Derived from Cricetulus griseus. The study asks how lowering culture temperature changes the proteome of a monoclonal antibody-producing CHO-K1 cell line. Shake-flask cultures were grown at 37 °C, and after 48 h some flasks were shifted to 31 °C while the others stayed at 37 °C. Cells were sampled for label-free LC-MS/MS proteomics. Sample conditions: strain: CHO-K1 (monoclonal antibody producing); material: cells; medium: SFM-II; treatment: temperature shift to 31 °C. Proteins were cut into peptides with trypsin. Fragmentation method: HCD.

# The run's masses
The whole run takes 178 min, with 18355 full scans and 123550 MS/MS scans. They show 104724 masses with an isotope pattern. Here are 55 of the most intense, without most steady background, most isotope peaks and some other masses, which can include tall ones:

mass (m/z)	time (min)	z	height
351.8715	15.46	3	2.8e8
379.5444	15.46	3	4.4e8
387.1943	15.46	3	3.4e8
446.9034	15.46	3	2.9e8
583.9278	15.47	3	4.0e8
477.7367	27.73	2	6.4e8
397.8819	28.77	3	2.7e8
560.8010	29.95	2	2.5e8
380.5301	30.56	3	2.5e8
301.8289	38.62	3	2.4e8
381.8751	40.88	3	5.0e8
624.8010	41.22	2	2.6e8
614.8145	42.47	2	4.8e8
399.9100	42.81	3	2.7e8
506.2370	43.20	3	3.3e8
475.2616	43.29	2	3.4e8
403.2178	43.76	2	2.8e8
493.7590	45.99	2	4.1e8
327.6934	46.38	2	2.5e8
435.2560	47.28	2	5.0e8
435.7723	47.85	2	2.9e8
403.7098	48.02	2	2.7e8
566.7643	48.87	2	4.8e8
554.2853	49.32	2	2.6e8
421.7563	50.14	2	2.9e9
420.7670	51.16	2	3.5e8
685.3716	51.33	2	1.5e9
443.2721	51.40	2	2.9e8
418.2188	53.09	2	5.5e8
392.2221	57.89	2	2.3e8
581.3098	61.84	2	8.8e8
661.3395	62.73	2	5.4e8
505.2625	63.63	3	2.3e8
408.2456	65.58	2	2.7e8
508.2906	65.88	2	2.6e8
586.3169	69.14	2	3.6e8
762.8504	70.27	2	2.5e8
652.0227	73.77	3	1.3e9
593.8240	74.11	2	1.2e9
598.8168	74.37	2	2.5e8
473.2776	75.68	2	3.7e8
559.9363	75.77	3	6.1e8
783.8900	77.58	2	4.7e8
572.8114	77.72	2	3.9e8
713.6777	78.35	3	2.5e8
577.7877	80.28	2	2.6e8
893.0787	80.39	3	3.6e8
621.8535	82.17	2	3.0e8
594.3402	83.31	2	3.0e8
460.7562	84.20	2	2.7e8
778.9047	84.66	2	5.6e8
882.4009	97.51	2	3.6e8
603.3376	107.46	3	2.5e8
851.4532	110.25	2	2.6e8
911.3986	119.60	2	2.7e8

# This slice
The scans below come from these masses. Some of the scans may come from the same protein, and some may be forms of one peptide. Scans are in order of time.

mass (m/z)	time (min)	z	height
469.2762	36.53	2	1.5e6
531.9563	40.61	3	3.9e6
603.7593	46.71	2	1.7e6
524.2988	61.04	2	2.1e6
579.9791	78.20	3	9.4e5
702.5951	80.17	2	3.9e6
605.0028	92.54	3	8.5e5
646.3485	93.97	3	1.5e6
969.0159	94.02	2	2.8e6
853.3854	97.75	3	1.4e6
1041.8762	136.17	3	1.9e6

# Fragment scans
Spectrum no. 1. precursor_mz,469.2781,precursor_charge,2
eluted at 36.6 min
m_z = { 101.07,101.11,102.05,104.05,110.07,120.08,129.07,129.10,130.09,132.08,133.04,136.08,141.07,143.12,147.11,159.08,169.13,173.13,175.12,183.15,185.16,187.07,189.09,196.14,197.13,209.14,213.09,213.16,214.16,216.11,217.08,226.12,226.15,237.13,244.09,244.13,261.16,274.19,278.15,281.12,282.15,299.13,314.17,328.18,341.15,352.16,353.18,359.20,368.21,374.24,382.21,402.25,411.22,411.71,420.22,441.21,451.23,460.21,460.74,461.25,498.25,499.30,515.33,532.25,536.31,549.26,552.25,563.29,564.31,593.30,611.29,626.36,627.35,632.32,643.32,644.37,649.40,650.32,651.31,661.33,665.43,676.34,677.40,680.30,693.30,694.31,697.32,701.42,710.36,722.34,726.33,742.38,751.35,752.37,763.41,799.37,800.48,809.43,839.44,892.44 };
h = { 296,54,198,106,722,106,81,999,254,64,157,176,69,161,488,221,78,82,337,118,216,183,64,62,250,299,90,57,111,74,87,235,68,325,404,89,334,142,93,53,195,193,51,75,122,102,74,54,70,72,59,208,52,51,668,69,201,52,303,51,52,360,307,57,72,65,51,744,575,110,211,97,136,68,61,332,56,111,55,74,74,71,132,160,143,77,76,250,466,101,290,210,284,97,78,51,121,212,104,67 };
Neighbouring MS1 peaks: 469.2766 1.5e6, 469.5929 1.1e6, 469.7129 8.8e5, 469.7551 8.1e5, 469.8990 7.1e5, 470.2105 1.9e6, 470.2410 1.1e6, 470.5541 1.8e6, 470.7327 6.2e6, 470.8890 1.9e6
Peaks accounted for: y1 = 147.11 | y2 = 261.16 | y3 = 374.24 | y6 = 701.42 | y7 = 800.48 | b2 = 237.13 | b3 = 352.16 | b4 = 451.23 | b4^2 = 226.12 | b5 = 564.31 | b6 = 677.40 | y1-H2O = 129.10 | y1-NH3 = 130.09 | y2-NH3 = 244.13 | a2 = 209.14 | a5 = 536.31 | a6 = 649.40 | int(DVL) = 328.18 | immonium K = 101.11 | immonium H = 110.07
Call: HVDVLINK - 0.90
Source protein: Sterol carrier protein 2 (Scp2, G3GW11)
Probably mixed in: KPHAESLELQVR (3+, m/z 469.59): y1 = 175.12 | b2 = 226.15 | y2 = 274.19 | y3 = 402.25 | y4 = 515.33 | b5 = 563.29 | y5 = 644.37 | b6 = 650.32

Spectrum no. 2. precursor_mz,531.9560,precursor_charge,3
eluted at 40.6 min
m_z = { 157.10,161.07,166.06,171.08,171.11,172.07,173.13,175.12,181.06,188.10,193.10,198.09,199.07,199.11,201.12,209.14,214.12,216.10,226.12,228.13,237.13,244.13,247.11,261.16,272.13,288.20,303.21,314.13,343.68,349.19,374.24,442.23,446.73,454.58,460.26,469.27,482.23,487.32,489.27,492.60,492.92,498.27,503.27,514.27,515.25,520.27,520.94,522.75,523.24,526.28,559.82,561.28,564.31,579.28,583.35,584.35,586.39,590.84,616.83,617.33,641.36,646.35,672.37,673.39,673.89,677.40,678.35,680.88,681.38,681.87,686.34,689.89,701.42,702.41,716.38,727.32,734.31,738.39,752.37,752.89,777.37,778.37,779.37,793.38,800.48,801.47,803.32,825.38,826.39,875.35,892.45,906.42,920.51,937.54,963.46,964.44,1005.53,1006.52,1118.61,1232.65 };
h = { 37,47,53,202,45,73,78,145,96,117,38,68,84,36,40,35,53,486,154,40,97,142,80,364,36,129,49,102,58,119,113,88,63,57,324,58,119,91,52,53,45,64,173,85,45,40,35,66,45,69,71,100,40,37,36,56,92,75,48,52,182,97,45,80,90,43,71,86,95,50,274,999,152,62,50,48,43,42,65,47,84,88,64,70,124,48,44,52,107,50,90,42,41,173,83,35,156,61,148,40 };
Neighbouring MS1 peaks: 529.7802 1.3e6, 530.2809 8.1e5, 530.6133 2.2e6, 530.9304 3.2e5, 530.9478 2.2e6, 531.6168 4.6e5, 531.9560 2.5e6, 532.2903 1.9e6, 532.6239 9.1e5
Against scan 1, this peptide measures about 656.30 Da heavier. The peaks in common include scan 1's y2, y3, y6 and y7.
Peaks accounted for: y2 = 261.16 | y3 = 374.24 | y4 = 487.32 | y5 = 586.39 | y6 = 701.42 | y7 = 800.48 | y8 = 937.54 | y8^2 = 469.27 | y10^2 = 590.84 | y11^2 = 641.36 | y12^2 = 689.89 | y12^3 = 460.26 | y13^3 = 498.27 | b2 = 216.10 | y2-NH3 = 244.13 | y8-NH3 = 920.51 | y12-H2O^2 = 680.88 | y12-NH3^2 = 681.38 | y13-NH3^2 = 738.39 | b2-H2O = 198.09 | b2-NH3 = 199.07 | a2 = 188.10 | precursor-NH3^3 = 526.28 | int(PTD) = 314.13 | int(PTDK) = 442.23 | int(PTDKH) = 579.28 | int(PTDKHV) = 678.35
Call: TNPTDKHVDVLINK - 0.99
Source protein: Sterol carrier protein 2 (Scp2, G3GW11)

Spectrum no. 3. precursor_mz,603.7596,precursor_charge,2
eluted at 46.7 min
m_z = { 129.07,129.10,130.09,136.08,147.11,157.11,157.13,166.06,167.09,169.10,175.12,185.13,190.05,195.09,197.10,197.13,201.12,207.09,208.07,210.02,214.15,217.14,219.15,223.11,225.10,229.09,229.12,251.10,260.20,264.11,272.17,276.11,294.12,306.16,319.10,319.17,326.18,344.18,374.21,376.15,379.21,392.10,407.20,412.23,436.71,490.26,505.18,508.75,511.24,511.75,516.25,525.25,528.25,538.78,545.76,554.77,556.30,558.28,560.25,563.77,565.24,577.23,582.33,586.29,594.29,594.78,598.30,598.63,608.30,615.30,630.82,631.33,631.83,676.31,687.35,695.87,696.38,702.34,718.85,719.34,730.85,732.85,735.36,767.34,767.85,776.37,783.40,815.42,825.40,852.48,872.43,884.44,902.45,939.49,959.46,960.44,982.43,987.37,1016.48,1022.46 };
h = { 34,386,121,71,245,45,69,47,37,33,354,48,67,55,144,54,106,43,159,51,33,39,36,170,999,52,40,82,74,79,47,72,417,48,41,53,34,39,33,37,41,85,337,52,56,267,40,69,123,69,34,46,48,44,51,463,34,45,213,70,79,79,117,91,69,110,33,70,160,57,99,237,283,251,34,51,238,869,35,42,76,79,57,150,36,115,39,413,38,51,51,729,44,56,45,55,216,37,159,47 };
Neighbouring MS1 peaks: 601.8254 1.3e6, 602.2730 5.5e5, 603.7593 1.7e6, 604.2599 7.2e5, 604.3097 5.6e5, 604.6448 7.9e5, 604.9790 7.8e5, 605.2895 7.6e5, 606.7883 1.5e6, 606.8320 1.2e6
Peaks accounted for: y1 = 175.12 | y4 = 490.26 | y6 = 702.34 | y7 = 815.42 | y8 = 982.43 | y9^2 = 560.25 | b2 = 225.10 | b3 = 392.10 | b4 = 505.18 | y1-H2O = 157.11 | y8-H3PO4 = 884.44 | b2-H2O = 207.09 | b3-H3PO4 = 294.12 | b4-H3PO4 = 407.20 | a2 = 197.10 | precursor-H3PO4^2 = 554.77 | int(SL) = 201.12 | int(LD) = 229.12
Call: SHS(+79.97)LPDSLDR - 0.99
Source protein: Regulator of microtubule dynamics protein 3 (Rmdn3, A0A8C2MC83)

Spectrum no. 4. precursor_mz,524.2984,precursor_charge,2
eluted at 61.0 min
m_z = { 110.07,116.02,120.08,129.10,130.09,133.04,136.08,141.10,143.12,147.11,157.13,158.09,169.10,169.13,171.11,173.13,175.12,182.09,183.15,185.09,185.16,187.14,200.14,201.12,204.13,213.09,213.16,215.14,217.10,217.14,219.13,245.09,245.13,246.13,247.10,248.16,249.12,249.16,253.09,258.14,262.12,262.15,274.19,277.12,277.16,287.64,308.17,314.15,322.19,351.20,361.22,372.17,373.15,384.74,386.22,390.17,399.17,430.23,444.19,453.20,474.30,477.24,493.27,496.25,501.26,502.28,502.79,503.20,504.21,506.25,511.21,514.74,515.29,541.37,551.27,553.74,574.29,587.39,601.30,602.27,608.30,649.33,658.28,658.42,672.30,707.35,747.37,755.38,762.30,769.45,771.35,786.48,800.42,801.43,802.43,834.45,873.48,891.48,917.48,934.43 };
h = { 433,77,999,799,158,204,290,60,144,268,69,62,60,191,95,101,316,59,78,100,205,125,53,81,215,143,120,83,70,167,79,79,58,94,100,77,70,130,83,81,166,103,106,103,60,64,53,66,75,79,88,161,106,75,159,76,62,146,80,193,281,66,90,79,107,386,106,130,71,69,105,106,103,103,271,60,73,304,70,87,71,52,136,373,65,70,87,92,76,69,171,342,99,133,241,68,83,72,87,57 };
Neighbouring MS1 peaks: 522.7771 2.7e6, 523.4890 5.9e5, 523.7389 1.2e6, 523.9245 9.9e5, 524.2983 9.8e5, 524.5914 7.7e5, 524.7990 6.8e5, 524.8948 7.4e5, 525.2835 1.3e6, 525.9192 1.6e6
Peaks accounted for: y1 = 175.12 | y2 = 262.15 | y3 = 361.22 | y4 = 474.30 | y5 = 587.39 | y6 = 658.42 | y7 = 786.48 | b2 = 262.12 | b3 = 390.17 | b5 = 574.29 | b8 = 873.48 | y1-NH3 = 158.09 | y2-NH3 = 245.13 | y7-NH3 = 769.45 | y7-H2O^2 = 384.74 | b2-NH3 = 245.09 | b3-H2O = 372.17 | b3-NH3 = 373.15 | b4-NH3 = 444.19 | int(NQA) = 314.15 | immonium F = 120.08
Call: FNQAILVSR - 0.99
Source protein: Lysophosphatidylcholine acyltransferase 4 (Lpcat4, A0A3L7HFB2)

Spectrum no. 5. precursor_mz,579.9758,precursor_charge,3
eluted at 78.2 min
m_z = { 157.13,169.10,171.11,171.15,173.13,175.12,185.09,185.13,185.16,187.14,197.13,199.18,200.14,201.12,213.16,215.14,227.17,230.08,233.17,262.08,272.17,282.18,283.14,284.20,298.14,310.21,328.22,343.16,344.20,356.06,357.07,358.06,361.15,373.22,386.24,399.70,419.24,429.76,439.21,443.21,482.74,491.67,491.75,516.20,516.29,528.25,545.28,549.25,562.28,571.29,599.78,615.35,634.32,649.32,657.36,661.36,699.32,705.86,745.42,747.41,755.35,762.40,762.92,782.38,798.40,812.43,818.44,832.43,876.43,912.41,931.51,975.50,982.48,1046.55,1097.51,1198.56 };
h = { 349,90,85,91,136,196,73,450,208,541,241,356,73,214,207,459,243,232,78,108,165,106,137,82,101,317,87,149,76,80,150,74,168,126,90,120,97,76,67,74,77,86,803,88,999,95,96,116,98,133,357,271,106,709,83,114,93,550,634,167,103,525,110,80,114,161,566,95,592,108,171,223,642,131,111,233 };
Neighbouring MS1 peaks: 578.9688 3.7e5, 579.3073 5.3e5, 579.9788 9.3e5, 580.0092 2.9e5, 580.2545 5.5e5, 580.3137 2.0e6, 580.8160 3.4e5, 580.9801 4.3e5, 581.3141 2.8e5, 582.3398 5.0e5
Peaks accounted for: y1 = 175.12 | y6 = 798.40 | y6^2 = 399.70 | y7^2 = 443.21 | y8 = 982.48 | y8^2 = 491.75 | y9 = 1097.51 | y9^2 = 549.25 | y10 = 1198.56 | y10^2 = 599.78 | y11^2 = 649.32 | y12^2 = 705.86 | y13^2 = 762.40 | b2 = 215.14 | b3 = 328.22 | y8-H2O^2 = 482.74 | b2-H2O = 197.13 | b3-H2O = 310.21 | a2 = 187.14
Call: LTIIVTDPSHC(+57.02)NVLR - 0.90
Source protein: Ribonuclease P protein subunit p30 (Rpp30, G3H3V1)
Probably mixed in: NDIAINELMK (2+, m/z 580.80): b2 = 230.08 | b3 = 343.16 | y5 = 634.32 | y7 = 818.44 | y9 = 1046.55

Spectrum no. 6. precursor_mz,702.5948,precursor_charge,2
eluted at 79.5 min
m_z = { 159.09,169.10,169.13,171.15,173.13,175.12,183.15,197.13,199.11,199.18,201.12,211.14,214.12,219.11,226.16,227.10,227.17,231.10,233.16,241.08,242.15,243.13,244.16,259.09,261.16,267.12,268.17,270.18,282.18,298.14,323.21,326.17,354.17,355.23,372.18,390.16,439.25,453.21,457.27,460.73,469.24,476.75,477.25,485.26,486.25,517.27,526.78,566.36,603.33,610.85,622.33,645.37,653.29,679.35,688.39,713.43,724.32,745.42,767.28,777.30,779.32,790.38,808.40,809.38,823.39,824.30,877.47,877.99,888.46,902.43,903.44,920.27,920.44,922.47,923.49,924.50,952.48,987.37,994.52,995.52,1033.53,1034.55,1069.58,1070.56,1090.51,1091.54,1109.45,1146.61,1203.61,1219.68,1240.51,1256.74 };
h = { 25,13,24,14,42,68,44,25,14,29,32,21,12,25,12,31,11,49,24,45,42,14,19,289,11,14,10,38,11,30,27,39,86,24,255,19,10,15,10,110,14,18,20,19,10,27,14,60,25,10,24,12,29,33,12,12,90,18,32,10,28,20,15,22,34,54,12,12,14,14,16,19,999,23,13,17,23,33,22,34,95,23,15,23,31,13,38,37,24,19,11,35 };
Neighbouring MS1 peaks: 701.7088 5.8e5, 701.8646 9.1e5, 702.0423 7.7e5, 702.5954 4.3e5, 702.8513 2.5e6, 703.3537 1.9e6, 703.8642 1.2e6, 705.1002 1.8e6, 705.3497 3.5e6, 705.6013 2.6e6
Peaks accounted for: no assignments
Call: unidentified
Seems to contain ions of: EEIIPVAAEYDR (2+, m/z 702.85): y1 = 175.12 | b2 = 259.09 | b3 = 372.18 | y3 = 453.21 | b4 = 485.26 | y5 = 653.29 | y6 = 724.32 | y7 = 823.39 | y8 = 920.44 | y9 = 1033.53 | y10 = 1146.61

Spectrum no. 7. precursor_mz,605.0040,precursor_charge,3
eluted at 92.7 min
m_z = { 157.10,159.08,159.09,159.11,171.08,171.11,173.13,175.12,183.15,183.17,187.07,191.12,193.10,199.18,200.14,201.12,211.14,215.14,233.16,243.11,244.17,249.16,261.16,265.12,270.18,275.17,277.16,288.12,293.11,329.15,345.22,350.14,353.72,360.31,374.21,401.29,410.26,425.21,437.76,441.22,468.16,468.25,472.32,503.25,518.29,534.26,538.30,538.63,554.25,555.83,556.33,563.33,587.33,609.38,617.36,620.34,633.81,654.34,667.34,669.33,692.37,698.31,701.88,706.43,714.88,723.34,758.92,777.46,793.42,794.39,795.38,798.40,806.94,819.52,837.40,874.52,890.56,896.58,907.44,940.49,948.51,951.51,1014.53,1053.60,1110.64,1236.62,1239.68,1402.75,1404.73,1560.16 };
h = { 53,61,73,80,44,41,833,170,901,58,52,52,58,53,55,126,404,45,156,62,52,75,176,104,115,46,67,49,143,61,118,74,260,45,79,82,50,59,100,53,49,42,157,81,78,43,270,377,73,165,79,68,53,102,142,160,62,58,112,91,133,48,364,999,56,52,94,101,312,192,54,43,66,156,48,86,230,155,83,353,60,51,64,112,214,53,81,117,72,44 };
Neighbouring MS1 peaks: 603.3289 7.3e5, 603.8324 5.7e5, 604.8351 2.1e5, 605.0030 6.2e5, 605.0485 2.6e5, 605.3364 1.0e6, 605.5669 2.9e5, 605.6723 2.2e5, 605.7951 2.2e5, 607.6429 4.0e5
Peaks accounted for: no assignments
Call: no peptide assigned
Seems to contain ions of: GVIFTEAFVAR (2+, m/z 605.33): b2 = 157.10 | y1 = 175.12 | b3 = 270.18 | y5 = 563.33 | y6 = 692.37 | y7 = 793.42 | y8 = 940.49

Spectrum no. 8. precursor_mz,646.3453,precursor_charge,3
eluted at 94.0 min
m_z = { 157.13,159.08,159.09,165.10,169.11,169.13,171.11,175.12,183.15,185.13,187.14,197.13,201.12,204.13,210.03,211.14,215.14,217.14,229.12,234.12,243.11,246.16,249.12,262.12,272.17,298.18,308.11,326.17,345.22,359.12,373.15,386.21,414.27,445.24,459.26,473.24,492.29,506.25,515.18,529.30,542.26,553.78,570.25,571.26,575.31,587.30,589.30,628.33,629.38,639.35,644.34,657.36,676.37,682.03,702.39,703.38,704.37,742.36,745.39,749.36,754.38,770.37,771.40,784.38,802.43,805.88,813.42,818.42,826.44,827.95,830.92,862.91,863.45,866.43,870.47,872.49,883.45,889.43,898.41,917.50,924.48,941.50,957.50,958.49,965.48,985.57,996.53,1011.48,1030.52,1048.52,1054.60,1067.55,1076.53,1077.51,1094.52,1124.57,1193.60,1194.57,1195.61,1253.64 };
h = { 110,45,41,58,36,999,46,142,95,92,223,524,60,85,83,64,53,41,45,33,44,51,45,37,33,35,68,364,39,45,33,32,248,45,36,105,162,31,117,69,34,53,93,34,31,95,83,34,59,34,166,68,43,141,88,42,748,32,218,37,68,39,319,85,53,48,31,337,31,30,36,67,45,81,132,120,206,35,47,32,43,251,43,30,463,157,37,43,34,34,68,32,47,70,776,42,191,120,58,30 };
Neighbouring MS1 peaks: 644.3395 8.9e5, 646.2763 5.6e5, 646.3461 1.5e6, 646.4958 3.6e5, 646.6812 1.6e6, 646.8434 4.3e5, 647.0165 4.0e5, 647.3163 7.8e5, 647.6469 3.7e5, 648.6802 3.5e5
Peaks accounted for: y2 = 204.13 | y4 = 414.27 | y5 = 529.30 | y6 = 657.36 | y7 = 771.40 | y7^2 = 386.21 | y8 = 870.47 | y9 = 941.50 | y10 = 1054.60 | b2 = 185.13 | b7 = 784.38 | b8 = 883.45 | b9 = 996.53 | b10 = 1067.55 | y6-H2O = 639.35 | y7-NH3 = 754.38 | y9-NH3 = 924.48 | b8-NH3 = 866.43 | a2 = 157.13
Call: ALLQNEDVIAVNQDPLGK - 0.99
Source protein: Alpha-galactosidase (Gla, A0A8C2QMJ7)

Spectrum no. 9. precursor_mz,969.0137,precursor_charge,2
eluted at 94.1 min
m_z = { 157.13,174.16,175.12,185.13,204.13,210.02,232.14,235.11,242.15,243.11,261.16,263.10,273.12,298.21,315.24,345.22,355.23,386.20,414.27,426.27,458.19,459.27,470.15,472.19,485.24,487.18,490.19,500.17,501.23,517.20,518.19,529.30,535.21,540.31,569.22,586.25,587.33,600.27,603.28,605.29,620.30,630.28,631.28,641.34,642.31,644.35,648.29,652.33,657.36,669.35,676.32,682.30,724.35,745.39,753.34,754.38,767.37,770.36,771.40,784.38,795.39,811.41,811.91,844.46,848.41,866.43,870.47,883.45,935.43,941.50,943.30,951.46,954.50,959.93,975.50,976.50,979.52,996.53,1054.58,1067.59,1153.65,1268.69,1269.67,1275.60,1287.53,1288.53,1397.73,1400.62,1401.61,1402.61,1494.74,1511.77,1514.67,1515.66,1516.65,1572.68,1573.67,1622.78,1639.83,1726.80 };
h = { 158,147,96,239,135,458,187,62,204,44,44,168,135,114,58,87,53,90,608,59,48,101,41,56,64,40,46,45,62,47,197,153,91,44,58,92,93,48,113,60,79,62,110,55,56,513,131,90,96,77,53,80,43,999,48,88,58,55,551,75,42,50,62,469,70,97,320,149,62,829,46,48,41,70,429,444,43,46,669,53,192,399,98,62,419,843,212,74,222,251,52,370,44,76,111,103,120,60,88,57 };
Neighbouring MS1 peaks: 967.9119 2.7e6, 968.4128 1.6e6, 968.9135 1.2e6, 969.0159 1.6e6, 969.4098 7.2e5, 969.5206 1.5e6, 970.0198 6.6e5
The same neutral mass as scan 8, in a different charge state and at about the same time. The peaks in common include that scan's y2, y4, y5, y6, y7, y8, y9 and y10.
Peaks accounted for: y2 = 204.13 | y4 = 414.27 | y5 = 529.30 | y6 = 657.36 | y7 = 771.40 | y8 = 870.47 | y9 = 941.50 | y10 = 1054.58 | y11 = 1153.65 | y12 = 1268.69 | y13 = 1397.73 | y14 = 1511.77 | y15 = 1639.83 | b2 = 185.13 | b3 = 298.21 | b4 = 426.27 | b5 = 540.31 | b6 = 669.35 | b7 = 784.38 | b8 = 883.45 | b9 = 996.53 | y7-NH3 = 754.38 | y14-NH3 = 1494.74 | y15-NH3 = 1622.78 | y15-H2O^2 = 811.41 | y15-NH3^2 = 811.91 | b6-NH3 = 652.33 | b7-NH3 = 767.37 | b8-NH3 = 866.43 | b9-NH3 = 979.52 | a2 = 157.13 | int(LLQ) = 355.23 | int(NEDV) = 458.19 | int(LQNE) = 485.24 | int(QNED) = 487.18
Call: ALLQNEDVIAVNQDPLGK - 0.99
Source protein: Alpha-galactosidase (Gla, A0A8C2QMJ7)

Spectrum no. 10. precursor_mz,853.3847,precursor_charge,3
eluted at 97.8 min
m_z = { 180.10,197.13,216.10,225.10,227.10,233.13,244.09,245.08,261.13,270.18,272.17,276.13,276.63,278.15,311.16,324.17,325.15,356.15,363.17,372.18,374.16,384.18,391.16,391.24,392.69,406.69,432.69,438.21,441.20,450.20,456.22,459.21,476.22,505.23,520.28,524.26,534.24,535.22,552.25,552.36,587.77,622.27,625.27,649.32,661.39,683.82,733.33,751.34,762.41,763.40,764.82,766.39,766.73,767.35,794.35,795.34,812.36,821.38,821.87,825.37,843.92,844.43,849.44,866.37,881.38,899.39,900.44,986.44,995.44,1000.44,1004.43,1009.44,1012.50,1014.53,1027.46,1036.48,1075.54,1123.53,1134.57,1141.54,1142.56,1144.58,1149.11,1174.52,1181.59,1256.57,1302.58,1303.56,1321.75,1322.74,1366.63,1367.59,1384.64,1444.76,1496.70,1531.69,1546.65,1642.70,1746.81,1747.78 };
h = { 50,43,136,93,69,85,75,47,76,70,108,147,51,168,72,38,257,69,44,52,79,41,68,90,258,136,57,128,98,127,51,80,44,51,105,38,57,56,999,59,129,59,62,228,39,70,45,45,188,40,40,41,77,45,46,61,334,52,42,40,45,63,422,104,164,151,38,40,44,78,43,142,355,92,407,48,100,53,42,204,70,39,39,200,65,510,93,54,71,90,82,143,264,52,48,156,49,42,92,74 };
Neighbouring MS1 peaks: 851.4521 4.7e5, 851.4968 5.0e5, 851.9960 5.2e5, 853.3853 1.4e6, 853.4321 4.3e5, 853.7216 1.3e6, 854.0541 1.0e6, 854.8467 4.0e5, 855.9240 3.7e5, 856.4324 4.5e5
Peaks accounted for: y2 = 278.15 | y3 = 391.24 | y4 = 520.28 | y6 = 762.41 | y7 = 849.44 | y8 = 1012.50 | y9 = 1141.54 | y10 = 1256.57 | y11 = 1384.64 | y12 = 1531.69 | y14 = 1746.81 | b2 = 225.10 | b3 = 324.17 | b4 = 438.21 | b5 = 552.25 | b5^2 = 276.63 | b6^2 = 325.15 | b7 = 812.36 | b7^2 = 406.69 | b8 = 899.39 | b8^2 = 450.20 | b9 = 1027.46 | b10 = 1174.52 | b10^2 = 587.77 | b11 = 1302.58 | b13 = 1546.65 | y2-NH3 = 261.13 | y9-H2O = 1123.53 | y11-H2O = 1366.63 | y11-NH3 = 1367.59 | y11-H2O^2 = 683.82 | y13-H2O^2 = 821.38 | y13-NH3^2 = 821.87 | y16-NH3^2 = 995.44 | b5-H2O = 534.24 | b5-NH3 = 535.22 | b7-H2O = 794.35 | b7-NH3 = 795.34 | b8-H2O = 881.38 | b8-H2O^2 = 441.20 | b9-H2O = 1009.44 | b9-H2O^2 = 505.23 | b13-H2O^2 = 764.82 | a5 = 524.26 | int(SQ) = 216.10 | int(QD) = 244.09 | int(DE) = 245.08 | int(QF) = 276.13 | int(LEE) = 372.18 | int(SLEE) = 459.21 | int(PYSQ) = 476.22 | int(PYSQFQ) = 751.34
Call: HSVNNPYSQFQDEYSLEEIMK - 0.99
Source protein: Sterol carrier protein 2 (Scp2, G3GW11)

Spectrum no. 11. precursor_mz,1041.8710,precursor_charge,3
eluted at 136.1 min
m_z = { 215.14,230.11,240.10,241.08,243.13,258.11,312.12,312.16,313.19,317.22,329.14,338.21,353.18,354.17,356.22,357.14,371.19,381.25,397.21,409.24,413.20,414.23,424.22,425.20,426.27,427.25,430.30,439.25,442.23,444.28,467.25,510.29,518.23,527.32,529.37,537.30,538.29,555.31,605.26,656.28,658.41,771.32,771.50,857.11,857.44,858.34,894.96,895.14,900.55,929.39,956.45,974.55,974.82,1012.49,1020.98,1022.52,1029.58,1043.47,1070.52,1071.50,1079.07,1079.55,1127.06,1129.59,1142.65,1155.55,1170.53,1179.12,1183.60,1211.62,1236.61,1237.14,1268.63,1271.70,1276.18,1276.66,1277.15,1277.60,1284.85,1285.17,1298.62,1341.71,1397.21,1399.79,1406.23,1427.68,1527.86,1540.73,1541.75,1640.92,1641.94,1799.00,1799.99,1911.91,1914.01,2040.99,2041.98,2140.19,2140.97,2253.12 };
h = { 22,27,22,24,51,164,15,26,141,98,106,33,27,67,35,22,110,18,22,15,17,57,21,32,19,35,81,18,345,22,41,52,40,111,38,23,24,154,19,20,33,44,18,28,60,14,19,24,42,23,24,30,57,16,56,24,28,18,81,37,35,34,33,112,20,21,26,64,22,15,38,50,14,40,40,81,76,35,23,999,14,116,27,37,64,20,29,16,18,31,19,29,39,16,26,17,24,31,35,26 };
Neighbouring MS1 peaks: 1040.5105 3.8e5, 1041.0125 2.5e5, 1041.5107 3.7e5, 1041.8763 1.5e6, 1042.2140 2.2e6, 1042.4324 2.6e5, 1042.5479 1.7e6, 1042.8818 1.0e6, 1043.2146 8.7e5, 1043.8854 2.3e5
Peaks accounted for: y3 = 317.22 | y4 = 430.30 | y5 = 529.37 | y6 = 658.41 | y7 = 771.50 | y8 = 900.55 | y9 = 1029.58 | y10 = 1142.65 | y11 = 1271.70 | y12 = 1399.79 | y13 = 1527.86 | y14 = 1640.92 | y16 = 1799.00 | y17 = 1914.01 | y19^2 = 1079.07 | y20^2 = 1129.59 | y21^2 = 1179.12 | y23^2 = 1285.17 | y24^2 = 1341.71 | y25^2 = 1406.23 | b3 = 313.19 | b4 = 442.23 | b5 = 555.31 | y23-H2O^2 = 1276.18 | y23-NH3^2 = 1276.66 | y25-H2O^2 = 1397.21 | b4-H2O = 424.22 | b4-NH3 = 425.20 | b5-H2O = 537.30 | b5-NH3 = 538.29 | a4 = 414.23 | a5 = 527.32 | int(EL-CO) = 215.14 | int(QE-CO) = 230.11 | int(QE-H2O) = 240.10 | int(EL) = 243.13 | int(QE) = 258.11 | int(PDV) = 312.16 | int(AQE) = 329.14 | int(QEL-H2O) = 353.18 | int(QEL) = 371.19 | int(PDVT) = 413.20 | int(PDVTNE) = 656.28
Call: LAQELPDVTNEDSALQKELEELEVILGK - 0.90
Source protein: Regulator of microtubule dynamics protein 3 (Rmdn3, A0A8C2MC83)

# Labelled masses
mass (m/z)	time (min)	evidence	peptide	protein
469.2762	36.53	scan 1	HVDVLINK	Scp2
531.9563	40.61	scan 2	TNPTDKHVDVLINK	Scp2
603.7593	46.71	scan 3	SHS(+79.97)LPDSLDR	Rmdn3
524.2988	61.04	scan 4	FNQAILVSR	Lpcat4
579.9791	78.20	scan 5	LTIIVTDPSHC(+57.02)NVLR	Rpp30
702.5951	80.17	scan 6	unknown	-
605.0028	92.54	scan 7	unknown	-
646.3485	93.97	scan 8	ALLQNEDVIAVNQDPLGK	Gla
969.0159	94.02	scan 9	ALLQNEDVIAVNQDPLGK	Gla
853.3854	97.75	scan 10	HSVNNPYSQFQDEYSLEEIMK	Scp2
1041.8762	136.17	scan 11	LAQELPDVTNEDSALQKELEELEVILGK	Rmdn3

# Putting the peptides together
- Scans 1, 2 and 10: 3 peptides of Sterol carrier protein 2 (Scp2, G3GW11). These scans cover residues 137-150 and 191-211 of its 547 residues.
- Scans 3 and 11: 2 peptides of Regulator of microtubule dynamics protein 3 (Rmdn3, A0A8C2MC83). These scans cover residues 44-53 and 444-471 of its 471 residues.